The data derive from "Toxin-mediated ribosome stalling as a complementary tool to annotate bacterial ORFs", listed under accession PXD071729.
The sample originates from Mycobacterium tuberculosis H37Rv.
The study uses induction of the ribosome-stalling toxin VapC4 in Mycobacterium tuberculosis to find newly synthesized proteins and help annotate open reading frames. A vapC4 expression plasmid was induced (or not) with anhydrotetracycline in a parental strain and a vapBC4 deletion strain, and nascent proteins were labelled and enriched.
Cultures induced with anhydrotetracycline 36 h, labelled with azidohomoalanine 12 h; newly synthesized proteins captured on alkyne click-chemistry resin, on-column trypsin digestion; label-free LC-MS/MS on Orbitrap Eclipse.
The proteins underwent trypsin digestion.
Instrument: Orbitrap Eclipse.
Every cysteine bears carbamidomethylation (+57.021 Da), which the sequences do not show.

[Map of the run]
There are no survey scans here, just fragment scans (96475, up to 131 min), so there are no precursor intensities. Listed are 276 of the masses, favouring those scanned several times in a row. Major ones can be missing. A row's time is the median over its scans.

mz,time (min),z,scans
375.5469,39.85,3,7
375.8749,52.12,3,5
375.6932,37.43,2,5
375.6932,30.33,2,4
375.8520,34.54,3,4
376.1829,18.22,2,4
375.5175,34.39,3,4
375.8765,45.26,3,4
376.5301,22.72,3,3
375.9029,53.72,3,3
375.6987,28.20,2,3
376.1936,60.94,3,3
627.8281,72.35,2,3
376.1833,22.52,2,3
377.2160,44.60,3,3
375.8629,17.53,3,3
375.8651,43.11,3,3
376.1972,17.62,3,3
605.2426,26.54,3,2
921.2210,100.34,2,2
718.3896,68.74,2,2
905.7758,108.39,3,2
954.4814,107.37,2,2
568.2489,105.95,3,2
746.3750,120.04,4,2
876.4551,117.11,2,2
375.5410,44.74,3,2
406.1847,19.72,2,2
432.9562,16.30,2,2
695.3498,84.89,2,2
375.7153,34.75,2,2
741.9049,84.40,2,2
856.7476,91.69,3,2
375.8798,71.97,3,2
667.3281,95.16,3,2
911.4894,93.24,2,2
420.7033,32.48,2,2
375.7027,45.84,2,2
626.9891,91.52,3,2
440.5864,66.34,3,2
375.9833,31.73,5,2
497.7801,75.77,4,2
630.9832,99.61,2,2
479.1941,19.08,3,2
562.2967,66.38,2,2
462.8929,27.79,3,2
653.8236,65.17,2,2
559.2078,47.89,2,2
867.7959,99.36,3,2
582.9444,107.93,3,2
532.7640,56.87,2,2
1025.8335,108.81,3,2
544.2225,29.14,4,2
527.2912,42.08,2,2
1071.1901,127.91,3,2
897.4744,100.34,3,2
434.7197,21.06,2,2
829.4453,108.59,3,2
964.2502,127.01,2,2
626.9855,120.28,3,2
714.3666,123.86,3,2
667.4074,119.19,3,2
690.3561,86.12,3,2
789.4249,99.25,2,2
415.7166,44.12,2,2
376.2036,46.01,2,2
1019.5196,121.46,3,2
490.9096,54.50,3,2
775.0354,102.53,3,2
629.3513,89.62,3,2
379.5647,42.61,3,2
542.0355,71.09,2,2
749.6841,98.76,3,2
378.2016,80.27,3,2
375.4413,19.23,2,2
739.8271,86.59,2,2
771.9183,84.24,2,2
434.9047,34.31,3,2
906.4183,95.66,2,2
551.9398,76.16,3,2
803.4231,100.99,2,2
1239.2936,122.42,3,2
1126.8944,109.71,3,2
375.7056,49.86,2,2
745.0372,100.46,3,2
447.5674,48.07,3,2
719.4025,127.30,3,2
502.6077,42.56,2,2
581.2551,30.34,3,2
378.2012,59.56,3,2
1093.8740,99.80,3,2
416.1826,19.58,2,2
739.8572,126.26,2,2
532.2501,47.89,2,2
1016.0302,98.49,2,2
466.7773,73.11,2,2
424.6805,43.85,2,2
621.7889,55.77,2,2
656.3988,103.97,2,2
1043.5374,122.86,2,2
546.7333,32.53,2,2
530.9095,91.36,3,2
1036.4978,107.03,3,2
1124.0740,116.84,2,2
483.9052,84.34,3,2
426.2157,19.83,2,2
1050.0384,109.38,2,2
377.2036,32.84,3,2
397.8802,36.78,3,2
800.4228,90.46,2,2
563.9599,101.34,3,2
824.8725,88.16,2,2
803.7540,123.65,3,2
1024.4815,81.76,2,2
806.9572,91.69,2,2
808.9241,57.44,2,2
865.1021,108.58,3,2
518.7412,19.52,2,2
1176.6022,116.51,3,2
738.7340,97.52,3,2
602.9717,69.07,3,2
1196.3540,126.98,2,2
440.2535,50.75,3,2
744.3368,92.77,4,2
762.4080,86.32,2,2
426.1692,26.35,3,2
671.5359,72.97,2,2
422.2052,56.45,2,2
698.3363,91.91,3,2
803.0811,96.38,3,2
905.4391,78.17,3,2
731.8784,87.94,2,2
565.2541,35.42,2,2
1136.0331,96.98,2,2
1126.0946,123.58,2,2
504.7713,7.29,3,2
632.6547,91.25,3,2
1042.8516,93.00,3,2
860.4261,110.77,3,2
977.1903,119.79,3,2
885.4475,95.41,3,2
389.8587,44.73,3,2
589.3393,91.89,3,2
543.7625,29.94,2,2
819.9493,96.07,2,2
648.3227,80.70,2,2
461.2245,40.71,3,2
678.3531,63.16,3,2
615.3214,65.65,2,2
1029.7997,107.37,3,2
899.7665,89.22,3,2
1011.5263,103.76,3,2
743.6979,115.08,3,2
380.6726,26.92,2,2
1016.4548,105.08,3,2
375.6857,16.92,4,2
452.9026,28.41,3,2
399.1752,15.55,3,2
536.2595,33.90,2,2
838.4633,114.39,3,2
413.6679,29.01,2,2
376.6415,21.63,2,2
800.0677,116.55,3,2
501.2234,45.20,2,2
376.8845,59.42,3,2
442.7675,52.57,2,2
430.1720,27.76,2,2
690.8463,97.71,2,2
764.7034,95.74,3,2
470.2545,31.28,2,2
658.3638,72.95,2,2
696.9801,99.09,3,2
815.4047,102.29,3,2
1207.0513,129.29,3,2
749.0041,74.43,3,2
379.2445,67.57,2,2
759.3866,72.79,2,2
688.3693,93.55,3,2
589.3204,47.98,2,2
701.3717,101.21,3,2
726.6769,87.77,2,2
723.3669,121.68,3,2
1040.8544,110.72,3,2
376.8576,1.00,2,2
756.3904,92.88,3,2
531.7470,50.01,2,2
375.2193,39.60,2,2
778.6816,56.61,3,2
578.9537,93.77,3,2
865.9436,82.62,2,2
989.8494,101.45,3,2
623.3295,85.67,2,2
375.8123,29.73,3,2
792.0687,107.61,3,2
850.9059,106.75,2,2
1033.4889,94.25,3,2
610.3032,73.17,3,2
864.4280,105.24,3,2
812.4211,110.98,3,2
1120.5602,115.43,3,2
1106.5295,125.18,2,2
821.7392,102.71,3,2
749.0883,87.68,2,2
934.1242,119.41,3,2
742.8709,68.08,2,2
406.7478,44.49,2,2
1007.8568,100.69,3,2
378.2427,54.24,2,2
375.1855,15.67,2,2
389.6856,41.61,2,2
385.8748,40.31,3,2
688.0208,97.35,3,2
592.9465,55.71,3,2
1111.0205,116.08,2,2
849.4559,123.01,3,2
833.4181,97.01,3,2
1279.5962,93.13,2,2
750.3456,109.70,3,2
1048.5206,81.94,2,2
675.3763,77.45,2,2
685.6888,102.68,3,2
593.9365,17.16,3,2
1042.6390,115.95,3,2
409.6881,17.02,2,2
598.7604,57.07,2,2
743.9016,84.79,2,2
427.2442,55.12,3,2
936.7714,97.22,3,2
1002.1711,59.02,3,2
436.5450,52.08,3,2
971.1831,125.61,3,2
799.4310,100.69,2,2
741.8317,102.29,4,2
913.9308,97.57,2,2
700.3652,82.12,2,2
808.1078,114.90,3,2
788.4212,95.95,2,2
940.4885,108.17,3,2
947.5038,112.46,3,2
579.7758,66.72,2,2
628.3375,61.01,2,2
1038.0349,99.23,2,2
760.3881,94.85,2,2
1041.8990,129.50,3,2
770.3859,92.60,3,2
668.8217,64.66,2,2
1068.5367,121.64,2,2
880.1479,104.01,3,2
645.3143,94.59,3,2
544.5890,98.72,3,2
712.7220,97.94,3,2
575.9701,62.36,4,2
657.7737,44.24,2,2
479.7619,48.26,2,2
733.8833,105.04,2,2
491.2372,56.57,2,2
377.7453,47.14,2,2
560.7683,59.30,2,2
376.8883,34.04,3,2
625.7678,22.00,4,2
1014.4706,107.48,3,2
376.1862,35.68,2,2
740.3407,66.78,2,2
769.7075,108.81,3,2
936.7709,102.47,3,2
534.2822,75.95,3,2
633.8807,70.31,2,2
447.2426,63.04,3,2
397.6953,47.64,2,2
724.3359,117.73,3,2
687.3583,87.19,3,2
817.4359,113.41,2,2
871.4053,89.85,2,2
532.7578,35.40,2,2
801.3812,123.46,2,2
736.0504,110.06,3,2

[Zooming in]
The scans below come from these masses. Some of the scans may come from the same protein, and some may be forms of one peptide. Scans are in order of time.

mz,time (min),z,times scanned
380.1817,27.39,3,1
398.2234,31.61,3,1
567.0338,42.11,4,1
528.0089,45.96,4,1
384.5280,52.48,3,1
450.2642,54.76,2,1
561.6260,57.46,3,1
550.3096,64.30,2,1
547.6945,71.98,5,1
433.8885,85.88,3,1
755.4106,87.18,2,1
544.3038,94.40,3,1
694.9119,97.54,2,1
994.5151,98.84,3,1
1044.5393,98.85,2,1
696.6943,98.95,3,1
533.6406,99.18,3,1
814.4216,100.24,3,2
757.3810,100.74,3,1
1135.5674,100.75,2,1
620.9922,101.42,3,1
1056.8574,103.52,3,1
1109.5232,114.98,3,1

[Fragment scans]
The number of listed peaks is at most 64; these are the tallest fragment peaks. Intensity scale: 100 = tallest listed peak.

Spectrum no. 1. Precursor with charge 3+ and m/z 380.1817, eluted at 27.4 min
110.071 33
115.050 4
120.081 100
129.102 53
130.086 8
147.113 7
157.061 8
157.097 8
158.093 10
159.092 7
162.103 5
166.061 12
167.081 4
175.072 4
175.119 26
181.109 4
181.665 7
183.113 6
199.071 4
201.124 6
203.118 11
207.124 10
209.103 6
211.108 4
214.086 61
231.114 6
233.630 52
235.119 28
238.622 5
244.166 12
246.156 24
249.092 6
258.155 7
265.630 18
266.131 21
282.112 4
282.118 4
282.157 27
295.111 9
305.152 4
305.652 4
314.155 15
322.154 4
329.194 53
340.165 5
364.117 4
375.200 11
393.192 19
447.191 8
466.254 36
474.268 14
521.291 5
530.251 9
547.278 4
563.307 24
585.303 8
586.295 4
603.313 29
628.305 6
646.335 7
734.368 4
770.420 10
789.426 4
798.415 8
Shortlist: not identified

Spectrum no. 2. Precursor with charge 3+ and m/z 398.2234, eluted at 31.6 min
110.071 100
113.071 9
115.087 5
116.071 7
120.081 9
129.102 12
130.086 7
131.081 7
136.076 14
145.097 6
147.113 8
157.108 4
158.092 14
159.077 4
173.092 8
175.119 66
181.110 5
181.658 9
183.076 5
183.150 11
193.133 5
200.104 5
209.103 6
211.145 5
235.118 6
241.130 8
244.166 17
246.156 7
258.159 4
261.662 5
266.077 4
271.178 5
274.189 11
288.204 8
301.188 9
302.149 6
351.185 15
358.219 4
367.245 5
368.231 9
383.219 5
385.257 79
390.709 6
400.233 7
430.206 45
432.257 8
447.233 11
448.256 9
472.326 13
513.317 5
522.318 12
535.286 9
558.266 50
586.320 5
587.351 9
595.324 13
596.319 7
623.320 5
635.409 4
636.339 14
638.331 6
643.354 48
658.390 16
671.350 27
Shortlist:
  TRGDQLHPLR - 0.99
Labelled peaks:
110.071 100 H immonium
113.071 9 ?
115.087 5 ?
116.071 7 ?
120.081 9 ?
129.102 12 ?
130.086 7 ?
131.081 7 ?
136.076 14 ?
145.097 6 ?
147.113 8 ?
157.108 4 y1-H2O+
158.092 14 b3++
159.077 4 ?
173.092 8 ?
175.119 66 y1+
181.110 5 ?
181.658 9 ?
183.076 5 ?
183.150 11 int PL-CO
193.133 5 y3++
200.104 5 ?
209.103 6 ?
211.145 5 int PL
235.118 6 int HP
241.130 8 b2-NH3+
244.166 17 ?
246.156 7 ?
258.159 4 b2+
261.662 5 y4++
266.077 4 ?
271.178 5 y2-NH3+
274.189 11 ?
288.204 8 y2+
301.188 9 ?
302.149 6 ?
351.185 15 ?
358.219 4 ?
367.245 5 y3-H2O+
368.231 9 y3-NH3+
383.219 5 ?
385.257 79 y3+
390.709 6 ?
400.233 7 ?
430.206 45 b4+
432.257 8 ?
447.233 11 ?
448.256 9 ?
472.326 13 ?
513.317 5 ?
522.318 12 y4+
535.286 9 ?
558.266 50 b5+
586.320 5 ?
587.351 9 ?
595.324 13 ?
596.319 7 ?
623.320 5 ?
635.409 4 y5+
636.339 14 ?
638.331 6 ?
643.354 48 a6+
658.390 16 ?
671.350 27 b6+
Likely also present: GTTSFGPK/2 at m/z 397.71, with y1+ 147.113, b2+ 159.077, y2+ 244.166, y3+ 301.188, y4+ 448.256, y5+ 535.286, y6+ 636.339

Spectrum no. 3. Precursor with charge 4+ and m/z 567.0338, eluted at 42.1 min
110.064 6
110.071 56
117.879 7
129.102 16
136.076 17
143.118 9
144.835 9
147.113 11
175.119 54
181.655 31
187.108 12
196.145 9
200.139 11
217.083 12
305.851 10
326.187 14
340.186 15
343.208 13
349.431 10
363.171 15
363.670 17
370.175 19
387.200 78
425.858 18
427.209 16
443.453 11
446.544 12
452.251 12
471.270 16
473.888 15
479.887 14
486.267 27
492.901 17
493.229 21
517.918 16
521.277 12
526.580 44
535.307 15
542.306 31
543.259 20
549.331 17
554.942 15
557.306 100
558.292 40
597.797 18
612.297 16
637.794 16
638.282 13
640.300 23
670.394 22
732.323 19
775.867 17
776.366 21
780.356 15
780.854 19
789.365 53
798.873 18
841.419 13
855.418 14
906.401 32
Shortlist:
  RAATAAHYENHGGTGTIAVPDR - 0.99
Labelled peaks:
110.064 6 ?
110.071 56 H immonium
117.879 7 ?
129.102 16 ?
136.076 17 Y immonium
143.118 9 ?
144.835 9 ?
147.113 11 ?
175.119 54 y1+
181.655 31 ?
187.108 12 ?
196.145 9 ?
200.139 11 ?
217.083 12 ?
305.851 10 ?
326.187 14 ?
340.186 15 b7++
343.208 13 ?
349.431 10 ?
363.171 15 ?
363.670 17 ?
370.175 19 y3-NH3+
387.200 78 y3+
425.858 18 ?
427.209 16 b12+++
443.453 11 ?
446.544 12 ?
452.251 12 ?
471.270 16 b5+
473.888 15 ?
479.887 14 b14+++
486.267 27 y4+
492.901 17 ?
493.229 21 ?
517.918 16 ?
521.277 12 ?
526.580 44 ?
535.307 15 ?
542.306 31 b6+
543.259 20 b10++
549.331 17 ?
554.942 15 ?
557.306 100 y5+
558.292 40 ?
597.797 18 ?
612.297 16 ?
637.794 16 ?
638.282 13 ?
640.300 23 b12++
670.394 22 y6+
732.323 19 ?
775.867 17 ?
776.366 21 ?
780.356 15 ?
780.854 19 ?
789.365 53 b16-H2O++
798.873 18 ?
841.419 13 ?
855.418 14 ?
906.401 32 ?

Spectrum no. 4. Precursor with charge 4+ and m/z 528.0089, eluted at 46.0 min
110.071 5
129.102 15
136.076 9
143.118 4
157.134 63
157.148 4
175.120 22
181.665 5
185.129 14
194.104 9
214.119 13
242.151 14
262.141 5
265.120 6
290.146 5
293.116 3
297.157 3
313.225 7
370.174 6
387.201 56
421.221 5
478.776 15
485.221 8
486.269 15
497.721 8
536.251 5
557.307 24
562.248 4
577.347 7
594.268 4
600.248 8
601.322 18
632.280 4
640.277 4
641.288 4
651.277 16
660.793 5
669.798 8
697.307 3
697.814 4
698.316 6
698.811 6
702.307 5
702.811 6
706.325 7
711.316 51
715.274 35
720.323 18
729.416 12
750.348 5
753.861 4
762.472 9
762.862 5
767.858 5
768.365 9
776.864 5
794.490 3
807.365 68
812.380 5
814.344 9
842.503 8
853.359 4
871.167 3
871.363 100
Compared with scan 3, this peptide measures about 156.10 Da lighter. Shared peaks include that scan's y1+, y3+, y4+ and y5+. Shifted by that mass, divided by the ion's charge: scan 3's b12++ to 562.248 (b11++ here).
Shortlist:
  AATAAHYENHGGTGTIAVPDR - 0.90
Labelled peaks:
110.071 5 H immonium
129.102 15 ?
136.076 9 Y immonium
143.118 4 ?
157.134 63 ?
157.148 4 ?
175.120 22 y1+
181.665 5 ?
185.129 14 ?
194.104 9 y3++
214.119 13 ?
242.151 14 ?
262.141 5 ?
265.120 6 ?
290.146 5 y2+
293.116 3 ?
297.157 3 b4-H2O+
313.225 7 ?
370.174 6 y3-NH3+
387.201 56 y3+
421.221 5 ?
478.776 15 ?
485.221 8 ?
486.269 15 y4+
497.721 8 ?
536.251 5 ?
557.307 24 y5+
562.248 4 b11++
577.347 7 ?
594.268 4 ?
600.248 8 ?
601.322 18 ?
632.280 4 b13-H2O++
640.277 4 ?
641.288 4 b13++
651.277 16 ?
660.793 5 b14-H2O++
669.798 8 b14++
697.307 3 ?
697.814 4 ?
698.316 6 ?
698.811 6 ?
702.307 5 ?
702.811 6 ?
706.325 7 ?
711.316 51 b15-H2O++
715.274 35 ?
720.323 18 b15++
729.416 12 ?
750.348 5 ?
753.861 4 ?
762.472 9 ?
762.862 5 ?
767.858 5 b16-H2O++
768.365 9 b16-H2O++ isotope
776.864 5 b16++
794.490 3 ?
807.365 68 ?
812.380 5 b17++
814.344 9 ?
842.503 8 ?
853.359 4 ?
871.167 3 ?
871.363 100 ?
Likely also present: AIGVDDYM(+15.99)R/2 at m/z 528.25, with b2+ 185.129, b3+ 242.151, y3+ 485.221, y4+ 600.248, y5+ 715.274, y6+ 814.344, y7+ 871.363

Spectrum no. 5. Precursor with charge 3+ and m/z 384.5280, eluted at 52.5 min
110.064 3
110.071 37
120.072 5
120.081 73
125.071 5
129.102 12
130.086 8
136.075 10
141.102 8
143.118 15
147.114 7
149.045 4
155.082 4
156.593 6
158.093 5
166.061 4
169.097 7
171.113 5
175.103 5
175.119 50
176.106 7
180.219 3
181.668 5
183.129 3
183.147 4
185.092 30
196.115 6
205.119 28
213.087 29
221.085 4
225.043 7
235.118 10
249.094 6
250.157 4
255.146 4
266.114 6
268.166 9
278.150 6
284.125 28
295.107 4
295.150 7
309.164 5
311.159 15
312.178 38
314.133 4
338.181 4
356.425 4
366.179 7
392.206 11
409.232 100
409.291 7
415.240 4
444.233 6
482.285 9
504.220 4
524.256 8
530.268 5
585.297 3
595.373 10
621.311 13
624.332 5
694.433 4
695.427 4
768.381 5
Shortlist:
  DPAVFPDPHR as its M+1 isotope - 0.99
Labelled peaks:
110.064 3 ?
110.071 37 H immonium
120.072 5 ?
120.081 73 F immonium
125.071 5 ?
129.102 12 ?
130.086 8 ?
136.075 10 ?
141.102 8 int PA-CO
143.118 15 int AV-CO
147.114 7 ?
149.045 4 ?
155.082 4 ?
156.593 6 y2++
158.093 5 y1-NH3+
166.061 4 ?
169.097 7 int PA
171.113 5 int AV
175.103 5 ?
175.119 50 y1+
176.106 7 ?
180.219 3 ?
181.668 5 ?
183.129 3 ?
183.147 4 ?
185.092 30 a2+
196.115 6 ?
205.119 28 y3++
213.087 29 b2+
221.085 4 ?
225.043 7 ?
235.118 10 int PH
249.094 6 ?
250.157 4 ?
255.146 4 ?
266.114 6 b3-H2O+
268.166 9 int PAV
278.150 6 ?
284.125 28 b3+
295.107 4 ?
295.150 7 y2-NH3+
309.164 5 ?
311.159 15 y5++
312.178 38 y2+
314.133 4 ?
338.181 4 ?
356.425 4 ?
366.179 7 ?
392.206 11 y3-NH3+
409.232 100 y3+
409.291 7 ?
415.240 4 ?
444.233 6 ?
482.285 9 ?
504.220 4 ?
524.256 8 y4+
530.268 5 b5+
585.297 3 ?
595.373 10 ?
621.311 13 y5+
624.332 5 ?
694.433 4 ?
695.427 4 ?
768.381 5 y6+

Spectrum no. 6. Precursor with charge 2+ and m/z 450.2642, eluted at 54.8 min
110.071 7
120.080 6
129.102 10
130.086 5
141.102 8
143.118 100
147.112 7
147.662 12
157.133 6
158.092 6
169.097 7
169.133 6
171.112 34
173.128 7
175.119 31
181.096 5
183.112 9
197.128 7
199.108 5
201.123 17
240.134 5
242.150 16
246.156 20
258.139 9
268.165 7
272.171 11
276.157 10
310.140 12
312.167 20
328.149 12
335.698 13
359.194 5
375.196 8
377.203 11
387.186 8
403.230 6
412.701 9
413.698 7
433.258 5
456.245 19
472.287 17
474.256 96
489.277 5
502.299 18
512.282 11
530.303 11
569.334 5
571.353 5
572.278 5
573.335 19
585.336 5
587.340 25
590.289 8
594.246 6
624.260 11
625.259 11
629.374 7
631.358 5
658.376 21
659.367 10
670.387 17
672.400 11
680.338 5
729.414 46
Shortlist:
  GLAALPTEK - 0.99
Labelled peaks:
110.071 7 ?
120.080 6 ?
129.102 10 y1-H2O+
130.086 5 y1-NH3+
141.102 8 ?
143.118 100 a2+
147.112 7 y1+
147.662 12 ?
157.133 6 ?
158.092 6 ?
169.097 7 ?
169.133 6 ?
171.112 34 b2+
173.128 7 ?
175.119 31 ?
181.096 5 int PT-H2O
183.112 9 ?
197.128 7 ?
199.108 5 int PT
201.123 17 ?
240.134 5 ?
242.150 16 b3+
246.156 20 ?
258.139 9 ?
268.165 7 ?
272.171 11 ?
276.157 10 y2+
310.140 12 int PTE-H2O
312.167 20 ?
328.149 12 int PTE
335.698 13 ?
359.194 5 y3-H2O+
375.196 8 ?
377.203 11 y3+
387.186 8 ?
403.230 6 ?
412.701 9 ?
413.698 7 ?
433.258 5 ?
456.245 19 y4-H2O+
472.287 17 ?
474.256 96 y4+
489.277 5 ?
502.299 18 ?
512.282 11 ?
530.303 11 ?
569.334 5 y5-H2O+
571.353 5 ?
572.278 5 ?
573.335 19 ?
585.336 5 ?
587.340 25 y5+
590.289 8 ?
594.246 6 ?
624.260 11 ?
625.259 11 ?
629.374 7 ?
631.358 5 ?
658.376 21 y6+
659.367 10 ?
670.387 17 ?
672.400 11 ?
680.338 5 ?
729.414 46 y7+
Likely also present: EVPAVLDR/2 at m/z 449.75, with y1+ 175.119, y3+ 403.230, y4+ 502.299, y5+ 573.335, y6+ 670.387

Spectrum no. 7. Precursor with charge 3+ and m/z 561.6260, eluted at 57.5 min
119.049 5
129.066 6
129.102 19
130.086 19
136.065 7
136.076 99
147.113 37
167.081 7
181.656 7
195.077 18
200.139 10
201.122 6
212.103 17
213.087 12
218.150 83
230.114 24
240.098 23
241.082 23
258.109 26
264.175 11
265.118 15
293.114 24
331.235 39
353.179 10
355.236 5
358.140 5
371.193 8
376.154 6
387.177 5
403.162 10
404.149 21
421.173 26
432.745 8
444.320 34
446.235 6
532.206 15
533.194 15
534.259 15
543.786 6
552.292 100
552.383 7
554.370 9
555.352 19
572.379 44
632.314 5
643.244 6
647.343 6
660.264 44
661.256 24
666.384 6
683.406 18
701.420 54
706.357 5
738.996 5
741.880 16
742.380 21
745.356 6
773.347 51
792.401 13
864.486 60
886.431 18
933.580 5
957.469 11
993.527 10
Shortlist:
  VTAARPEPSAAWAEAR - 0.90
Labelled peaks:
119.049 5 ?
129.066 6 ?
129.102 19 ?
130.086 19 ?
136.065 7 ?
136.076 99 ?
147.113 37 ?
167.081 7 ?
181.656 7 ?
195.077 18 ?
200.139 10 ?
201.122 6 b2+
212.103 17 ?
213.087 12 ?
218.150 83 ?
230.114 24 ?
240.098 23 ?
241.082 23 ?
258.109 26 ?
264.175 11 ?
265.118 15 ?
293.114 24 ?
331.235 39 ?
353.179 10 ?
355.236 5 ?
358.140 5 ?
371.193 8 ?
376.154 6 ?
387.177 5 ?
403.162 10 ?
404.149 21 ?
421.173 26 ?
432.745 8 ?
444.320 34 ?
446.235 6 y4+
532.206 15 ?
533.194 15 ?
534.259 15 ?
543.786 6 ?
552.292 100 ?
552.383 7 ?
554.370 9 ?
555.352 19 ?
572.379 44 ?
632.314 5 y5+
643.244 6 ?
647.343 6 ?
660.264 44 ?
661.256 24 ?
666.384 6 ?
683.406 18 ?
701.420 54 ?
706.357 5 y13++
738.996 5 ?
741.880 16 y14++
742.380 21 y14++ isotope
745.356 6 ?
773.347 51 ?
792.401 13 y15++
864.486 60 ?
886.431 18 ?
933.580 5 ?
957.469 11 ?
993.527 10 ?
Likely also present: QEYEQLIAK/2 at m/z 561.30, with y1+ 147.113, y2+ 218.150, b2+ 258.109, y3+ 331.235, b3+ 421.173, y4+ 444.320, y5+ 572.379, y6+ 701.420, y7+ 864.486, y8+ 993.527

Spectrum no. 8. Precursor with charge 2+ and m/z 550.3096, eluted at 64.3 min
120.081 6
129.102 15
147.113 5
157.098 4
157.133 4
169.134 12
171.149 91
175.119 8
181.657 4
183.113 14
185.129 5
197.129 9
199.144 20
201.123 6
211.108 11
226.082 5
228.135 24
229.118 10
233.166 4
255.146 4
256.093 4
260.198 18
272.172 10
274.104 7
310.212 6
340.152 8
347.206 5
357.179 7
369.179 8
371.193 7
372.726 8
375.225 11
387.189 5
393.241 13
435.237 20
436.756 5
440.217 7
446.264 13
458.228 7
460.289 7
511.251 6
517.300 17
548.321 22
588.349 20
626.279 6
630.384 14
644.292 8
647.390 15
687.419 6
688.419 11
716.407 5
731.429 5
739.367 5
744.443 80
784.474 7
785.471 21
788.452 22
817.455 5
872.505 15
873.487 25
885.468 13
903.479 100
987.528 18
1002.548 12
Shortlist:
  LDSPVQLTAR - 0.90
Labelled peaks:
120.081 6 ?
129.102 15 ?
147.113 5 ?
157.098 4 ?
157.133 4 ?
169.134 12 ?
171.149 91 ?
175.119 8 y1+
181.657 4 ?
183.113 14 ?
185.129 5 ?
197.129 9 ?
199.144 20 ?
201.123 6 a2+
211.108 11 b2-H2O+
226.082 5 ?
228.135 24 ?
229.118 10 b2+
233.166 4 ?
255.146 4 ?
256.093 4 ?
260.198 18 ?
272.172 10 ?
274.104 7 ?
310.212 6 ?
340.152 8 ?
347.206 5 y3+
357.179 7 ?
369.179 8 ?
371.193 7 ?
372.726 8 ?
375.225 11 ?
387.189 5 ?
393.241 13 ?
435.237 20 ?
436.756 5 ?
440.217 7 ?
446.264 13 ?
458.228 7 ?
460.289 7 y4+
511.251 6 ?
517.300 17 ?
548.321 22 ?
588.349 20 y5+
626.279 6 ?
630.384 14 ?
644.292 8 ?
647.390 15 ?
687.419 6 y6+
688.419 11 ?
716.407 5 ?
731.429 5 ?
739.367 5 ?
744.443 80 ?
784.474 7 y7+
785.471 21 ?
788.452 22 ?
817.455 5 ?
872.505 15 ?
873.487 25 ?
885.468 13 ?
903.479 100 ?
987.528 18 ?
1002.548 12 ?
Likely also present: LNEPVIYPR/2 at m/z 550.81, with b2+ 228.135, y2+ 272.172, b3+ 357.179, y3+ 435.237, y4+ 548.321, y5+ 647.390, y6+ 744.443, y7+ 873.487, y8+ 987.528

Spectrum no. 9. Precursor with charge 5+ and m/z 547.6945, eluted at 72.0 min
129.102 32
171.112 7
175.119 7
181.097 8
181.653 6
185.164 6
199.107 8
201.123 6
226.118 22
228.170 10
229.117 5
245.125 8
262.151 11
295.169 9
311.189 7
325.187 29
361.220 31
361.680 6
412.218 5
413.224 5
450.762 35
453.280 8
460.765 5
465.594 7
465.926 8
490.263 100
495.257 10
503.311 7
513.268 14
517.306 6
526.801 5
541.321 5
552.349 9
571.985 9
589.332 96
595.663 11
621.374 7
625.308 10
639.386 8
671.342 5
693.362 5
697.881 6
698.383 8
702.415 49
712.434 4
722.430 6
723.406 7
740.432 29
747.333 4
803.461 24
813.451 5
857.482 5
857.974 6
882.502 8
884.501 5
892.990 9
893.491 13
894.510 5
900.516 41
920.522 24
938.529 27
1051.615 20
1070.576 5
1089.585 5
Shortlist:
  TRGDQLHPLREPSLLAVEPPDHTR - 0.90
Labelled peaks:
129.102 32 ?
171.112 7 ?
175.119 7 y1+
181.097 8 ?
181.653 6 ?
185.164 6 ?
199.107 8 ?
201.123 6 ?
226.118 22 ?
228.170 10 ?
229.117 5 ?
245.125 8 ?
262.151 11 ?
295.169 9 ?
311.189 7 ?
325.187 29 ?
361.220 31 ?
361.680 6 y6++
412.218 5 ?
413.224 5 y3+
450.762 35 ?
453.280 8 ?
460.765 5 ?
465.594 7 ?
465.926 8 ?
490.263 100 ?
495.257 10 ?
503.311 7 ?
513.268 14 ?
517.306 6 ?
526.801 5 ?
541.321 5 ?
552.349 9 ?
571.985 9 b15+++
589.332 96 ?
595.663 11 b16+++
621.374 7 ?
625.308 10 y5+
639.386 8 ?
671.342 5 b6+
693.362 5 ?
697.881 6 ?
698.383 8 ?
702.415 49 ?
712.434 4 ?
722.430 6 ?
723.406 7 ?
740.432 29 ?
747.333 4 ?
803.461 24 ?
813.451 5 ?
857.482 5 b15++
857.974 6 ?
882.502 8 ?
884.501 5 ?
892.990 9 b16++
893.491 13 b16++ isotope
894.510 5 ?
900.516 41 ?
920.522 24 ?
938.529 27 ?
1051.615 20 ?
1070.576 5 ?
1089.585 5 ?
Likely also present: KVPQVSTPTLVEVSR/3 at m/z 547.32, with b2+ 228.170, y2+ 262.151, y3+ 361.220, b4+ 453.280, y4+ 490.263, b5+ 552.349, y5+ 589.332, b6+ 639.386, y6+ 702.415, b7+ 740.432, y7+ 803.461, y8+ 900.516, b9+ 938.529, b10+ 1051.615

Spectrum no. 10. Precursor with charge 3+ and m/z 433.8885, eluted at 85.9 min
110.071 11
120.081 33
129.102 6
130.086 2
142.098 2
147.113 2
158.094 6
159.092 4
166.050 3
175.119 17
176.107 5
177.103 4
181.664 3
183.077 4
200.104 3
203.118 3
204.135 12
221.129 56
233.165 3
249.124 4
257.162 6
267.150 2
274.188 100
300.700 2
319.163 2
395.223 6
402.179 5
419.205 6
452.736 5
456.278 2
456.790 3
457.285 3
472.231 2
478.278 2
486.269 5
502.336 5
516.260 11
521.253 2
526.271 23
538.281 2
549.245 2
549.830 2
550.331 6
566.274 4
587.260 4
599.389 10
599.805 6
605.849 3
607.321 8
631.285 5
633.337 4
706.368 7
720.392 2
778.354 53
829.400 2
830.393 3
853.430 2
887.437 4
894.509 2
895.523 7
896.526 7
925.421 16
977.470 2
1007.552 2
Shortlist:
  TFFDRFPDVR - 0.99
Labelled peaks:
110.071 11 ?
120.081 33 F immonium
129.102 6 ?
130.086 2 ?
142.098 2 ?
147.113 2 ?
158.094 6 y1-NH3+
159.092 4 ?
166.050 3 ?
175.119 17 y1+
176.107 5 ?
177.103 4 ?
181.664 3 ?
183.077 4 ?
200.104 3 ?
203.118 3 ?
204.135 12 ?
221.129 56 a2+
233.165 3 ?
249.124 4 b2+
257.162 6 y2-NH3+
267.150 2 ?
274.188 100 y2+
300.700 2 ?
319.163 2 ?
395.223 6 y6++
402.179 5 ?
419.205 6 int FDR
452.736 5 y7++
456.278 2 ?
456.790 3 ?
457.285 3 ?
472.231 2 ?
478.278 2 ?
486.269 5 y4+
502.336 5 ?
516.260 11 int DRFP
521.253 2 ?
526.271 23 y8++
538.281 2 ?
549.245 2 ?
549.830 2 ?
550.331 6 ?
566.274 4 int FFDR
587.260 4 ?
599.389 10 ?
599.805 6 y9++
605.849 3 ?
607.321 8 ?
631.285 5 ?
633.337 4 y5+
706.368 7 ?
720.392 2 ?
778.354 53 ?
829.400 2 ?
830.393 3 ?
853.430 2 ?
887.437 4 y7-NH3+
894.509 2 ?
895.523 7 ?
896.526 7 ?
925.421 16 ?
977.470 2 ?
1007.552 2 ?

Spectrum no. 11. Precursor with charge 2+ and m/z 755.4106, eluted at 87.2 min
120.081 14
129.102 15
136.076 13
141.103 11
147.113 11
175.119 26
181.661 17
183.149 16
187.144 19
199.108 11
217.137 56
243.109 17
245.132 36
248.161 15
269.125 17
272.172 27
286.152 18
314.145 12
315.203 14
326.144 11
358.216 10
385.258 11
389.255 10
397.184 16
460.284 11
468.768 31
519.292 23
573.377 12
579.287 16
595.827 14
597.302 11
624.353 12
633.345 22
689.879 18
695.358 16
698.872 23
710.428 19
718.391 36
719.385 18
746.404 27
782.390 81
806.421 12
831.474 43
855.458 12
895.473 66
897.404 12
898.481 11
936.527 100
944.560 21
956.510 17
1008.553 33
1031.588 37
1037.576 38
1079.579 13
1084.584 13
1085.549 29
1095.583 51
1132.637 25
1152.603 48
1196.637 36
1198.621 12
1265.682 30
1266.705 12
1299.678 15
Shortlist:
  MLLDTPEHLATLR - 0.99
Labelled peaks:
120.081 14 ?
129.102 15 ?
136.076 13 ?
141.103 11 ?
147.113 11 ?
175.119 26 y1+
181.661 17 ?
183.149 16 ?
187.144 19 ?
199.108 11 int TP
217.137 56 a2+
243.109 17 ?
245.132 36 b2+
248.161 15 ?
269.125 17 ?
272.172 27 ?
286.152 18 ?
314.145 12 ?
315.203 14 ?
326.144 11 ?
358.216 10 b3+
385.258 11 ?
389.255 10 y3+
397.184 16 ?
460.284 11 y4+
468.768 31 y8++
519.292 23 y9++
573.377 12 y5+
579.287 16 ?
595.827 14 ?
597.302 11 ?
624.353 12 ?
633.345 22 y11++
689.879 18 y12++
695.358 16 ?
698.872 23 ?
710.428 19 y6+
718.391 36 ?
719.385 18 ?
746.404 27 parent-H2O++
782.390 81 ?
806.421 12 ?
831.474 43 ?
855.458 12 ?
895.473 66 ?
897.404 12 ?
898.481 11 ?
936.527 100 y8+
944.560 21 ?
956.510 17 ?
1008.553 33 ?
1031.588 37 ?
1037.576 38 y9+
1079.579 13 ?
1084.584 13 ?
1085.549 29 ?
1095.583 51 ?
1132.637 25 ?
1152.603 48 y10+
1196.637 36 ?
1198.621 12 ?
1265.682 30 y11+
1266.705 12 ?
1299.678 15 ?

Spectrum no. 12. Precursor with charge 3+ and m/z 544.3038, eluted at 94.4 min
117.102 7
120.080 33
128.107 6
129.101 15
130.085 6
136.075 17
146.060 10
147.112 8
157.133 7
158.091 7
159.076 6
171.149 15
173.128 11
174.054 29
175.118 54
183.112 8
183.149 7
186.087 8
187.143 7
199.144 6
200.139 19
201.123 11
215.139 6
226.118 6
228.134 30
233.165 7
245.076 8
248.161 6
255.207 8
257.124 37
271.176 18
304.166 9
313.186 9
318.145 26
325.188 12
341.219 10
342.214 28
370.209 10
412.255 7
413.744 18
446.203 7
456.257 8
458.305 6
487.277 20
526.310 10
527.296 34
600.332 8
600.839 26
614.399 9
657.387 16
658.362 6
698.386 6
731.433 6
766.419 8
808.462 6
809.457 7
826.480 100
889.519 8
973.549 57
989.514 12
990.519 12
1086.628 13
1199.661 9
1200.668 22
Shortlist:
  VW(+31.99)INIFPDRPLTK - 0.90
Labelled peaks:
117.102 7 ?
120.080 33 F immonium
128.107 6 ?
129.101 15 y1-H2O+
130.085 6 y1-NH3+
136.075 17 ?
146.060 10 ?
147.112 8 y1+
157.133 7 ?
158.091 7 ?
159.076 6 ?
171.149 15 ?
173.128 11 ?
174.054 29 ?
175.118 54 ?
183.112 8 ?
183.149 7 ?
186.087 8 ?
187.143 7 int LT-CO
199.144 6 ?
200.139 19 int IN-CO
201.123 11 ?
215.139 6 int LT
226.118 6 ?
228.134 30 int IN
233.165 7 ?
245.076 8 ?
248.161 6 y2+
255.207 8 ?
257.124 37 ?
271.176 18 ?
304.166 9 ?
313.186 9 ?
318.145 26 b2+
325.188 12 ?
341.219 10 int INI
342.214 28 ?
370.209 10 ?
412.255 7 ?
413.744 18 y7++
446.203 7 int W(+31.99)IN
456.257 8 ?
458.305 6 y4+
487.277 20 y8++
526.310 10 ?
527.296 34 ?
600.332 8 ?
600.839 26 y10++
614.399 9 y5+
657.387 16 y11++
658.362 6 b5+
698.386 6 ?
731.433 6 ?
766.419 8 y12++
808.462 6 y7-H2O+
809.457 7 y7-NH3+
826.480 100 y7+
889.519 8 ?
973.549 57 y8+
989.514 12 ?
990.519 12 ?
1086.628 13 y9+
1199.661 9 ?
1200.668 22 y10+

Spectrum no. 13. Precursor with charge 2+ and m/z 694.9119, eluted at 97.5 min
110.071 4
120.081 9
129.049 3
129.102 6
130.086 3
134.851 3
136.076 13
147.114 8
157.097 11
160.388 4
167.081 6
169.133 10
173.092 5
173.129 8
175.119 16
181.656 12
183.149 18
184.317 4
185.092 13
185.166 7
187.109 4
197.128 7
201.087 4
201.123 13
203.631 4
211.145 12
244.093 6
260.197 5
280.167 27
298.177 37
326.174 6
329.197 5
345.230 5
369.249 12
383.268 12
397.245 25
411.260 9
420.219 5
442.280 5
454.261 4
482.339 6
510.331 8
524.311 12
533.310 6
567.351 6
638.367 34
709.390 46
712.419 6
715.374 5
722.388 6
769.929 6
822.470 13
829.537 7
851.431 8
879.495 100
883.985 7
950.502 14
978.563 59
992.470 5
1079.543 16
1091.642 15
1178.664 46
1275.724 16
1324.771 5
Shortlist:
  IPSLVGIGQYTLK - 0.99
Labelled peaks:
110.071 4 ?
120.081 9 ?
129.049 3 ?
129.102 6 y1-H2O+
130.086 3 y1-NH3+
134.851 3 ?
136.076 13 Y immonium
147.114 8 y1+
157.097 11 int VG
160.388 4 ?
167.081 6 int PS-H2O
169.133 10 ?
173.092 5 ?
173.129 8 int SL-CO
175.119 16 ?
181.656 12 ?
183.149 18 a2+
184.317 4 ?
185.092 13 int PS
185.166 7 ?
187.109 4 ?
197.128 7 ?
201.087 4 ?
201.123 13 int SL
203.631 4 ?
211.145 12 b2+
244.093 6 ?
260.197 5 y2+
280.167 27 b3-H2O+
298.177 37 b3+
326.174 6 ?
329.197 5 ?
345.230 5 ?
369.249 12 ?
383.268 12 a4+
397.245 25 int PSLV
411.260 9 b4+
420.219 5 ?
442.280 5 ?
454.261 4 ?
482.339 6 ?
510.331 8 b5+
524.311 12 y4+
533.310 6 ?
567.351 6 b6+
638.367 34 y12++
709.390 46 y6+
712.419 6 ?
715.374 5 ?
722.388 6 ?
769.929 6 ?
822.470 13 y7+
829.537 7 ?
851.431 8 ?
879.495 100 y8+
883.985 7 ?
950.502 14 ?
978.563 59 y9+
992.470 5 ?
1079.543 16 ?
1091.642 15 y10+
1178.664 46 y11+
1275.724 16 y12+
1324.771 5 ?
Likely also present: LPVEVELASEFR/2 at m/z 694.87, with y1+ 175.119, y6+ 722.388, y7+ 851.431, y8+ 950.502, y9+ 1079.543

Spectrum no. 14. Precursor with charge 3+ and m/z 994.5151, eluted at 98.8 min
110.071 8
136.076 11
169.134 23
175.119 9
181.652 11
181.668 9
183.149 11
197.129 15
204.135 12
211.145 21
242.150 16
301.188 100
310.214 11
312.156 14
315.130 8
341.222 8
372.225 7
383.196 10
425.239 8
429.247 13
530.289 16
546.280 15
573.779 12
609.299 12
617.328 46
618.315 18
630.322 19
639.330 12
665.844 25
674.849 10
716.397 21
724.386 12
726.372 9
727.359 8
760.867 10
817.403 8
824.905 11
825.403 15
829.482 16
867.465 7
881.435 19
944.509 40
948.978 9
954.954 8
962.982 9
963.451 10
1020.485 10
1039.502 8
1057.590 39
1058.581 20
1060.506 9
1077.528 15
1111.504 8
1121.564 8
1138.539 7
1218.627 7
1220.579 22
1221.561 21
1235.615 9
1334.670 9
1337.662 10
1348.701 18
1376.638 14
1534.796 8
Shortlist:
  IPVDASANVHSVSAVGEQYIDLVSTGAPGK - 0.99
Labelled peaks:
110.071 8 H immonium
136.076 11 Y immonium
169.134 23 int PV-CO
175.119 9 ?
181.652 11 ?
181.668 9 ?
183.149 11 a2+
197.129 15 int PV
204.135 12 y2+
211.145 21 b2+
242.150 16 ?
301.188 100 y3+
310.214 11 b3+
312.156 14 int PVD
315.130 8 int GEQ
341.222 8 ?
372.225 7 y4+
383.196 10 int PVDA
425.239 8 b4+
429.247 13 y5+
530.289 16 y6+
546.280 15 b11++
573.779 12 ?
609.299 12 ?
617.328 46 y7+
618.315 18 ?
630.322 19 b13-H2O++
639.330 12 b13++
665.844 25 b14-H2O++
674.849 10 b14++
716.397 21 y8+
724.386 12 b15++
726.372 9 ?
727.359 8 ?
760.867 10 ?
817.403 8 ?
824.905 11 ?
825.403 15 ?
829.482 16 y9+
867.465 7 b9+
881.435 19 ?
944.509 40 y10+
948.978 9 ?
954.954 8 ?
962.982 9 b19++
963.451 10 ?
1020.485 10 ?
1039.502 8 ?
1057.590 39 y11+
1058.581 20 ?
1060.506 9 ?
1077.528 15 ?
1111.504 8 ?
1121.564 8 ?
1138.539 7 ?
1218.627 7 ?
1220.579 22 ?
1221.561 21 ?
1235.615 9 ?
1334.670 9 ?
1337.662 10 ?
1348.701 18 b14+
1376.638 14 ?
1534.796 8 y15+

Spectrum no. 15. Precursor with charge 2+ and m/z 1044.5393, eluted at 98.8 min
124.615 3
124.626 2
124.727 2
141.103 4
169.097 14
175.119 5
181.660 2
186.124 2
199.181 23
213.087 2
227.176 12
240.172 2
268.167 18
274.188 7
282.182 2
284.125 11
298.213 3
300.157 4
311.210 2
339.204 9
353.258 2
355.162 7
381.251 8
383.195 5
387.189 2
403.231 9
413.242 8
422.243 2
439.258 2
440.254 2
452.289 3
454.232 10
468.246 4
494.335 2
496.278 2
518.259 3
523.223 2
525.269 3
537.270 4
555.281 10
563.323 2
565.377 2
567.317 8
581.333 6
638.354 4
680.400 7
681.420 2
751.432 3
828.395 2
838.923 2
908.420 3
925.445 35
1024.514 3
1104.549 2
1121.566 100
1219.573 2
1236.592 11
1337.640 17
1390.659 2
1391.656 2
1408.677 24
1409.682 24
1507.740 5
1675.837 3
Shortlist:
  LIADPAVATDPVPFYDEVR - 0.99
Labelled peaks:
124.615 3 ?
124.626 2 ?
124.727 2 ?
141.103 4 int PA-CO
169.097 14 int PA
175.119 5 y1+
181.660 2 ?
186.124 2 ?
199.181 23 a2+
213.087 2 int DP
227.176 12 b2+
240.172 2 ?
268.167 18 int PAV
274.188 7 y2+
282.182 2 ?
284.125 11 int ADP
298.213 3 b3+
300.157 4 int IAD
311.210 2 ?
339.204 9 int PAVA
353.258 2 ?
355.162 7 int ADPA
381.251 8 ?
383.195 5 int DPAV
387.189 2 int VATD
403.231 9 y3+
413.242 8 b4+
422.243 2 ?
439.258 2 ?
440.254 2 int PAVAT
452.289 3 ?
454.232 10 ?
468.246 4 ?
494.335 2 ?
496.278 2 ?
518.259 3 y4+
523.223 2 int PFYD
525.269 3 ?
537.270 4 ?
555.281 10 int PAVATD
563.323 2 b6-H2O+
565.377 2 ?
567.317 8 ?
581.333 6 b6+
638.354 4 ?
680.400 7 b7+
681.420 2 ?
751.432 3 b8+
828.395 2 y6+
838.923 2 ?
908.420 3 y7-NH3+
925.445 35 y7+
1024.514 3 y8+
1104.549 2 y9-NH3+
1121.566 100 y9+
1219.573 2 y10-NH3+
1236.592 11 y10+
1337.640 17 y11+
1390.659 2 y12-H2O+
1391.656 2 y12-NH3+
1408.677 24 y12+
1409.682 24 y12+ isotope
1507.740 5 y13+
1675.837 3 y15+

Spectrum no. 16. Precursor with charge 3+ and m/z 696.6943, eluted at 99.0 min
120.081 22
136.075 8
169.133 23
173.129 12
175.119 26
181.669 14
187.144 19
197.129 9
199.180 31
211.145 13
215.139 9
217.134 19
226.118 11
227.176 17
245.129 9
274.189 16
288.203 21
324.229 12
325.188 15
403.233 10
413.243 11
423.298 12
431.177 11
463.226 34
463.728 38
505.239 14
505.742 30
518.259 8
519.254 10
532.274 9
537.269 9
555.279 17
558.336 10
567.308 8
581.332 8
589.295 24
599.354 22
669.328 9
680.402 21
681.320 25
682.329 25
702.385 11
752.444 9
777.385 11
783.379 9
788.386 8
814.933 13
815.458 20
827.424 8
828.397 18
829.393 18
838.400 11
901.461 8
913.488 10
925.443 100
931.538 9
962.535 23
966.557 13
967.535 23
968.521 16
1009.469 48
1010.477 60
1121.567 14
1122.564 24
The same neutral mass as scan 15, at another charge and at about the same time. The peaks in common include that scan's b7+, y1+, y2+, y3+, y4+, y6+, y7+ and y9+.
Shortlist:
  LIADPAVATDPVPFYDEVR - 0.99
Labelled peaks:
120.081 22 F immonium
136.075 8 Y immonium
169.133 23 ?
173.129 12 ?
175.119 26 y1+
181.669 14 ?
187.144 19 ?
197.129 9 ?
199.180 31 a2+
211.145 13 ?
215.139 9 ?
217.134 19 ?
226.118 11 ?
227.176 17 b2+
245.129 9 ?
274.189 16 y2+
288.203 21 ?
324.229 12 ?
325.188 15 ?
403.233 10 y3+
413.243 11 b4+
423.298 12 ?
431.177 11 ?
463.226 34 y7++
463.728 38 y7++ isotope
505.239 14 ?
505.742 30 ?
518.259 8 y4+
519.254 10 ?
532.274 9 ?
537.269 9 ?
555.279 17 int PAVATD
558.336 10 ?
567.308 8 ?
581.332 8 b6+
589.295 24 ?
599.354 22 ?
669.328 9 y11++
680.402 21 b7+
681.320 25 y5+
682.329 25 ?
702.385 11 ?
752.444 9 ?
777.385 11 ?
783.379 9 ?
788.386 8 ?
814.933 13 ?
815.458 20 ?
827.424 8 ?
828.397 18 y6+
829.393 18 y6+ isotope
838.400 11 ?
901.461 8 ?
913.488 10 ?
925.443 100 y7+
931.538 9 ?
962.535 23 ?
966.557 13 ?
967.535 23 ?
968.521 16 ?
1009.469 48 ?
1010.477 60 ?
1121.567 14 y9+
1122.564 24 ?
Likely also present: VPLLLLDSDIPENEHDLR/3 at m/z 696.70, with b2+ 197.129, y2+ 288.203, b4+ 423.298, y6+ 783.379, b9+ 966.557, y8+ 1009.469, y9+ 1122.564

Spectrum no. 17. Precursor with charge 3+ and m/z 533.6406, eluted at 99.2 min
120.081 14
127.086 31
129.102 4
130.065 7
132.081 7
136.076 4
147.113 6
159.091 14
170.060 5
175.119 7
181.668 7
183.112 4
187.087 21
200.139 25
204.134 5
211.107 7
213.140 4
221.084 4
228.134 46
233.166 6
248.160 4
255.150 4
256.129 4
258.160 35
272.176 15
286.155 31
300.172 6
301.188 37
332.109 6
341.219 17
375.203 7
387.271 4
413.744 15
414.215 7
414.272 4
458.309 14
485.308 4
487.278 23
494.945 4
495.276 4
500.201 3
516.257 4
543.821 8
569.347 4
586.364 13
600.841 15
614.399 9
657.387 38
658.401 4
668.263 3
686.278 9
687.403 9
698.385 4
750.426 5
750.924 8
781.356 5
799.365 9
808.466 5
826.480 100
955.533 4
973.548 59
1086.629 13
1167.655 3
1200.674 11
Against scan 12, the neutral mass is about 31.99 Da lighter. Recurring here: scan 12's y7+, y7++, y8+, y8++, y9+, y10+, y10++ and y11++. Shifted by that mass, divided by the ion's charge: that scan's b2+ to 286.155, y12++ to 750.426.
Shortlist:
  VWINIFPDRPLTK - 0.99
Labelled peaks:
120.081 14 F immonium
127.086 31 ?
129.102 4 y1-H2O+
130.065 7 ?
132.081 7 ?
136.076 4 ?
147.113 6 y1+
159.091 14 W immonium
170.060 5 ?
175.119 7 ?
181.668 7 ?
183.112 4 ?
187.087 21 ?
200.139 25 int IN-CO
204.134 5 ?
211.107 7 ?
213.140 4 ?
221.084 4 ?
228.134 46 int IN
233.166 6 ?
248.160 4 y2+
255.150 4 ?
256.129 4 ?
258.160 35 a2+
272.176 15 int WI-CO
286.155 31 b2+
300.172 6 int WI
301.188 37 ?
332.109 6 ?
341.219 17 int INI
375.203 7 int NIF
387.271 4 ?
413.744 15 y7++
414.215 7 int WIN
414.272 4 ?
458.309 14 ?
485.308 4 ?
487.278 23 y8++
494.945 4 ?
495.276 4 b4-H2O+
500.201 3 ?
516.257 4 int FPDR
543.821 8 y9++
569.347 4 ?
586.364 13 ?
600.841 15 y10++
614.399 9 y5+
657.387 38 y11++
658.401 4 ?
668.263 3 ?
686.278 9 ?
687.403 9 ?
698.385 4 ?
750.426 5 y12++
750.924 8 y12++ isotope
781.356 5 ?
799.365 9 ?
808.466 5 y7-H2O+
826.480 100 y7+
955.533 4 y8-H2O+
973.548 59 y8+
1086.629 13 y9+
1167.655 3 ?
1200.674 11 y10+

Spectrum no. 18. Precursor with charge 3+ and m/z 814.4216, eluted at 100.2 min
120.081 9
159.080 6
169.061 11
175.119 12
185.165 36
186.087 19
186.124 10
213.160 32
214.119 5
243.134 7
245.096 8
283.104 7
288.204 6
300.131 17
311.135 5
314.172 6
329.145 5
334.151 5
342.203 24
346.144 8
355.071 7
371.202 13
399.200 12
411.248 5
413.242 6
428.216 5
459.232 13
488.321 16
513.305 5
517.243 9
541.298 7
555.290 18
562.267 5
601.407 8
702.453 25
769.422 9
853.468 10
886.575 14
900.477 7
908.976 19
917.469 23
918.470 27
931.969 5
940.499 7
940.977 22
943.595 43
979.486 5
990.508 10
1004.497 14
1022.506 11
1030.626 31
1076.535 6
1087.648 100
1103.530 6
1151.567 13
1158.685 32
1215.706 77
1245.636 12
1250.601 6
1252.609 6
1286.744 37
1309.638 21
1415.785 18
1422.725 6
Shortlist:
  VTAHGSPTVEFFGTQLTLPPEGR - 0.55
Labelled peaks:
120.081 9 F immonium
159.080 6 ?
169.061 11 ?
175.119 12 y1+
185.165 36 ?
186.087 19 ?
186.124 10 ?
213.160 32 ?
214.119 5 ?
243.134 7 ?
245.096 8 ?
283.104 7 ?
288.204 6 ?
300.131 17 ?
311.135 5 ?
314.172 6 ?
329.145 5 ?
334.151 5 ?
342.203 24 ?
346.144 8 ?
355.071 7 ?
371.202 13 ?
399.200 12 ?
411.248 5 ?
413.242 6 ?
428.216 5 ?
459.232 13 ?
488.321 16 ?
513.305 5 ?
517.243 9 ?
541.298 7 ?
555.290 18 y5+
562.267 5 ?
601.407 8 ?
702.453 25 ?
769.422 9 y7+
853.468 10 ?
886.575 14 ?
900.477 7 ?
908.976 19 ?
917.469 23 ?
918.470 27 ?
931.969 5 ?
940.499 7 ?
940.977 22 ?
943.595 43 ?
979.486 5 b10+
990.508 10 ?
1004.497 14 ?
1022.506 11 ?
1030.626 31 ?
1076.535 6 y20-H2O++
1087.648 100 ?
1103.530 6 ?
1151.567 13 ?
1158.685 32 ?
1215.706 77 ?
1245.636 12 ?
1250.601 6 ?
1252.609 6 ?
1286.744 37 ?
1309.638 21 ?
1415.785 18 ?
1422.725 6 ?
Likely also present: VLEAGAGSGALTLSLLR/2 at m/z 814.47, with b2+ 213.160, y2+ 288.204, b3+ 342.203, b4+ 413.242, y4+ 488.321, b6+ 541.298, y5+ 601.407, y6+ 702.453, y8+ 886.575, y9+ 943.595, y10+ 1030.626, y11+ 1087.648, y12+ 1158.685, y13+ 1215.706, y14+ 1286.744, y15+ 1415.785

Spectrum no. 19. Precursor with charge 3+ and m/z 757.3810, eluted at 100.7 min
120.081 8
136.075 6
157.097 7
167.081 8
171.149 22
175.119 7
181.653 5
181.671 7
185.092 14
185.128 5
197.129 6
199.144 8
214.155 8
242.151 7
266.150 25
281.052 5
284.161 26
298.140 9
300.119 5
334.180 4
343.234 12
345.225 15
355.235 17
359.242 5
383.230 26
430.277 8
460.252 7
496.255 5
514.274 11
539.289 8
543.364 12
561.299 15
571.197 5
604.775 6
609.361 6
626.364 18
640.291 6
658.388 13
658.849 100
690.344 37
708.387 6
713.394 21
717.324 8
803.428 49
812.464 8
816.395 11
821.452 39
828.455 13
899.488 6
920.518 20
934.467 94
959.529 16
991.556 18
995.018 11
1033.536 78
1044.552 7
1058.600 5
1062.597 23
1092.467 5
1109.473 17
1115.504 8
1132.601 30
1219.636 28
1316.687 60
Shortlist:
  QLPAEPADDDGVAAVYDIAIAR - 0.99
Labelled peaks:
120.081 8 ?
136.075 6 Y immonium
157.097 7 ?
167.081 8 ?
171.149 22 ?
175.119 7 y1+
181.653 5 ?
181.671 7 ?
185.092 14 ?
185.128 5 ?
197.129 6 ?
199.144 8 ?
214.155 8 a2+
242.151 7 b2+
266.150 25 ?
281.052 5 ?
284.161 26 ?
298.140 9 int PAE
300.119 5 ?
334.180 4 int AVY
343.234 12 ?
345.225 15 ?
355.235 17 ?
359.242 5 y3+
383.230 26 ?
430.277 8 y4+
460.252 7 ?
496.255 5 ?
514.274 11 ?
539.289 8 b5+
543.364 12 y5+
561.299 15 ?
571.197 5 int PADDDG
604.775 6 ?
609.361 6 ?
626.364 18 ?
640.291 6 ?
658.388 13 y6+
658.849 100 y13-NH3++
690.344 37 b7-NH3+
708.387 6 ?
713.394 21 ?
717.324 8 ?
803.428 49 ?
812.464 8 ?
816.395 11 ?
821.452 39 y7+
828.455 13 ?
899.488 6 ?
920.518 20 y8+
934.467 94 ?
959.529 16 ?
991.556 18 y9+
995.018 11 ?
1033.536 78 ?
1044.552 7 ?
1058.600 5 ?
1062.597 23 y10+
1092.467 5 ?
1109.473 17 b11+
1115.504 8 ?
1132.601 30 ?
1219.636 28 ?
1316.687 60 y13-NH3+
Likely also present: VVPSVVMLETDLGR/2 at m/z 757.92, with b2+ 199.144, y3+ 345.225, b4+ 383.230, y4+ 460.252, y5+ 561.299, y7+ 803.428, y8+ 934.467, y9+ 1033.536, y10+ 1132.601, y11+ 1219.636

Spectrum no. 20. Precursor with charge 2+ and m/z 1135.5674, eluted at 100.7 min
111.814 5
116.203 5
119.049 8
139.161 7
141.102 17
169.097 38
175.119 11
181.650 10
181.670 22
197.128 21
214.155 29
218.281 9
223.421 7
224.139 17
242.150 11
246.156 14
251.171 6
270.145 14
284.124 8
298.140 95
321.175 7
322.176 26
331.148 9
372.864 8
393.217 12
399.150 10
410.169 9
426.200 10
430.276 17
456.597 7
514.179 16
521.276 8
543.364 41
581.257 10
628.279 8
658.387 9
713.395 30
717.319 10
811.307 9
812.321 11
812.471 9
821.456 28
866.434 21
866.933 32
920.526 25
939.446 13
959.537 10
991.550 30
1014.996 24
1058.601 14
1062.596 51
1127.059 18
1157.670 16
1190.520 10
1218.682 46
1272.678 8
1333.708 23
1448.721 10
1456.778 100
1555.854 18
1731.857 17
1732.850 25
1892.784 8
The same neutral mass as scan 19, at another charge and at about the same time. Shared peaks include that scan's y1+, y4+, y5+, y6+, y7+, y8+, y9+ and y10+.
Shortlist:
  QLPAEPADDDGVAAVYDIAIAR - 0.99
Labelled peaks:
111.814 5 ?
116.203 5 ?
119.049 8 ?
139.161 7 ?
141.102 17 int PA-CO
169.097 38 int PA
175.119 11 y1+
181.650 10 ?
181.670 22 ?
197.128 21 ?
214.155 29 a2+
218.281 9 ?
223.421 7 ?
224.139 17 b2-H2O+
242.150 11 b2+
246.156 14 y2+
251.171 6 ?
270.145 14 ?
284.124 8 int PAD
298.140 95 int PAE
321.175 7 ?
322.176 26 b3-NH3+
331.148 9 ?
372.864 8 ?
393.217 12 b4-NH3+
399.150 10 int PADD
410.169 9 ?
426.200 10 ?
430.276 17 y4+
456.597 7 ?
514.179 16 int PADDD
521.276 8 b5-H2O+
543.364 41 y5+
581.257 10 int PAEPAD
628.279 8 ?
658.387 9 y6+
713.395 30 ?
717.319 10 ?
811.307 9 ?
812.321 11 ?
812.471 9 ?
821.456 28 y7+
866.434 21 y17++
866.933 32 y17++ isotope
920.526 25 y8+
939.446 13 ?
959.537 10 ?
991.550 30 y9+
1014.996 24 y20++
1058.601 14 ?
1062.596 51 y10+
1127.059 18 parent-NH3++
1157.670 16 ?
1190.520 10 b12-H2O+
1218.682 46 y12+
1272.678 8 ?
1333.708 23 y13+
1448.721 10 y14+
1456.778 100 ?
1555.854 18 ?
1731.857 17 y17+
1732.850 25 y17+ isotope
1892.784 8 ?

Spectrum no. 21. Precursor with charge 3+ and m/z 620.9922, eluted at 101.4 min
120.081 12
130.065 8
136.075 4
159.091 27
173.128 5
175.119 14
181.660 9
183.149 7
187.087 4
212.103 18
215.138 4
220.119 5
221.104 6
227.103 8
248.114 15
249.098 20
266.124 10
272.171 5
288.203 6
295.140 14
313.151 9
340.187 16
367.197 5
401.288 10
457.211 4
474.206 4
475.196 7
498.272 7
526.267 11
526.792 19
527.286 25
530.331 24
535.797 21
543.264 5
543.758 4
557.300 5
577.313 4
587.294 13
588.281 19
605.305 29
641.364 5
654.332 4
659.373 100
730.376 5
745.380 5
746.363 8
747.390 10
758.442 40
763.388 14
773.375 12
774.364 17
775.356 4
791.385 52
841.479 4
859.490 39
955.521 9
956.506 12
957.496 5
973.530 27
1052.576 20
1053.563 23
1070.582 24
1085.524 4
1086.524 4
Shortlist:
  QHPELWPNTVEEILR - 0.99
Labelled peaks:
120.081 12 ?
130.065 8 ?
136.075 4 ?
159.091 27 W immonium
173.128 5 ?
175.119 14 y1+
181.660 9 ?
183.149 7 ?
187.087 4 ?
212.103 18 int PN
215.138 4 ?
220.119 5 ?
221.104 6 ?
227.103 8 int PE
248.114 15 b2-H2O+
249.098 20 b2-NH3+
266.124 10 b2+
272.171 5 ?
288.203 6 y2+
295.140 14 int PNT-H2O
313.151 9 int PNT
340.187 16 int PEL
367.197 5 ?
401.288 10 y3+
457.211 4 ?
474.206 4 b4-H2O+
475.196 7 b4-NH3+
498.272 7 ?
526.267 11 int PELW
526.792 19 y9-H2O++
527.286 25 y9-NH3++
530.331 24 y4+
535.797 21 y9++
543.264 5 b9-H2O++
543.758 4 b9-NH3++
557.300 5 ?
577.313 4 a5+
587.294 13 b5-H2O+
588.281 19 b5-NH3+
605.305 29 b5+
641.364 5 y5-H2O+
654.332 4 ?
659.373 100 y5+
730.376 5 ?
745.380 5 ?
746.363 8 ?
747.390 10 ?
758.442 40 y6+
763.388 14 a6+
773.375 12 b6-H2O+
774.364 17 b6-NH3+
775.356 4 ?
791.385 52 b6+
841.479 4 y7-H2O+
859.490 39 y7+
955.521 9 y8-H2O+
956.506 12 y8-NH3+
957.496 5 ?
973.530 27 y8+
1052.576 20 y9-H2O+
1053.563 23 y9-NH3+
1070.582 24 y9+
1085.524 4 b9-H2O+
1086.524 4 b9-H2O+ isotope

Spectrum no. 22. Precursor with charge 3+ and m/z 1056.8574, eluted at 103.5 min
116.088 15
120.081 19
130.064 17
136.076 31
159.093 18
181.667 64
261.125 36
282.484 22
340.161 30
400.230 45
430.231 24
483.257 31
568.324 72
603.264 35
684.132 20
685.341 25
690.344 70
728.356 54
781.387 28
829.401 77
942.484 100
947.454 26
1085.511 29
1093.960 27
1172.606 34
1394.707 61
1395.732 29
Shortlist:
  SKDPYVPLGTNPWFGDPNQILTCPAPGAR - 0.90
Labelled peaks:
116.088 15 ?
120.081 19 F immonium
130.064 17 ?
136.076 31 Y immonium
159.093 18 W immonium
181.667 64 ?
261.125 36 int PY
282.484 22 ?
340.161 30 int PNQ
400.230 45 y4+
430.231 24 ?
483.257 31 int PLGTN
568.324 72 y6+
603.264 35 ?
684.132 20 ?
685.341 25 ?
690.344 70 b6+
728.356 54 y7+
781.387 28 ?
829.401 77 y8+
942.484 100 y9+
947.454 26 ?
1085.511 29 ?
1093.960 27 ?
1172.606 34 b11+
1394.707 61 y13+
1395.732 29 ?

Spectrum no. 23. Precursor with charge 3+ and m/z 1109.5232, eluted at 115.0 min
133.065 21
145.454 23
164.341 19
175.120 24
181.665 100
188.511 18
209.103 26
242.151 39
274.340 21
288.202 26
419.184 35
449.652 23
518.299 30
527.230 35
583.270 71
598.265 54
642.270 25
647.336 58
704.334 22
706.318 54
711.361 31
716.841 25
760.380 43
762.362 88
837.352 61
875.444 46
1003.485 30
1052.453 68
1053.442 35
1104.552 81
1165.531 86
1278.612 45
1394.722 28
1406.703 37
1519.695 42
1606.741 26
Shortlist:
  HAPGDDLMSQLIQIAESGDNETQLDETELR as its M+1 isotope - 0.99
Labelled peaks:
133.065 21 ?
145.454 23 ?
164.341 19 ?
175.120 24 y1+
181.665 100 ?
188.511 18 ?
209.103 26 b2+
242.151 39 int QL
274.340 21 ?
288.202 26 y2+
419.184 35 b8++
449.652 23 ?
518.299 30 y4+
527.230 35 ?
583.270 71 b11++
598.265 54 ?
642.270 25 ?
647.336 58 y5+
704.334 22 ?
706.318 54 b7+
711.361 31 ?
716.841 25 ?
760.380 43 b14++
762.362 88 y6+
837.352 61 b8+
875.444 46 y7+
1003.485 30 ?
1052.453 68 b10+
1053.442 35 ?
1104.552 81 y9+
1165.531 86 b11+
1278.612 45 b12+
1394.722 28 ?
1406.703 37 ?
1519.695 42 y13+
1606.741 26 y14+

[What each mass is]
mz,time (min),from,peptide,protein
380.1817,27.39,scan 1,unknown,-
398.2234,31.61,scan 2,TRGDQLHPLR,cyp140
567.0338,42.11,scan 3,RAATAAHYENHGGTGTIAVPDR,TIGR04338 family metallohydrolase (O07429)
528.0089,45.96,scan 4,AATAAHYENHGGTGTIAVPDR,TIGR04338 family metallohydrolase (O07429)
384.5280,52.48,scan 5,DPAVFPDPHR as its M+1 isotope,cyp140
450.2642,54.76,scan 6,GLAALPTEK,mce1F
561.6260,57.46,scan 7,VTAARPEPSAAWAEAR,aprA
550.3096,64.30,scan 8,LDSPVQLTAR,cyp140
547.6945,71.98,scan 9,TRGDQLHPLREPSLLAVEPPDHTR,cyp140
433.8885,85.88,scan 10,TFFDRFPDVR,cyp140
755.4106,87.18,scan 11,MLLDTPEHLATLR,cyp140
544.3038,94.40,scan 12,VW(+31.99)INIFPDRPLTK,rplP
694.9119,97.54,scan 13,IPSLVGIGQYTLK,mce1F
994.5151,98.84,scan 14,IPVDASANVHSVSAVGEQYIDLVSTGAPGK,mce1F
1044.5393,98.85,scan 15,LIADPAVATDPVPFYDEVR,cyp140
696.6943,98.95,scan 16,LIADPAVATDPVPFYDEVR,cyp140
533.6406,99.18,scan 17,VWINIFPDRPLTK,rplP
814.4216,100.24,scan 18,VTAHGSPTVEFFGTQLTLPPEGR (uncertain),"TIGR04338 family metallohydrolase (O07429), if the peptide is right"
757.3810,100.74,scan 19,QLPAEPADDDGVAAVYDIAIAR,aprA
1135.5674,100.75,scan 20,QLPAEPADDDGVAAVYDIAIAR,aprA
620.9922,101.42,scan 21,QHPELWPNTVEEILR,cyp140
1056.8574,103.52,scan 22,SKDPYVPLGTNPWFGDPNQILTCPAPGAR,mce1F
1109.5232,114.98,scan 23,HAPGDDLMSQLIQIAESGDNETQLDETELR as its M+1 isotope,cyp140

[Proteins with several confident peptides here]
- Scans 2, 5, 8, 9, 10, 11, 15, 16, 21 and 23: 9 peptides of Putative cytochrome P450 140 (cyp140, P9WPL9). These scans cover residues 31-49, 98-121, 232-261, 285-322, 351-360 and 397-406 of its 438 residues.
- Scans 3 and 4: 2 peptides of TIGR04338 family metallohydrolase (Rv0185, O07429). These scans cover residues 87-108 of its 169 residues. Scan 18 may belong here too.
- Scans 6, 13, 14 and 22: 4 peptides of Mce-family protein Mce1F (mce1F, L0T2W6). These scans cover residues 31-43, 90-119, 146-154 and 382-410 of its 515 residues.
- Scans 7, 19 and 20: 2 peptides of Acid and phagosome regulated protein A AprA (aprA, V5QPR9). These scans cover residues 10-25 and 45-66 of its 71 residues.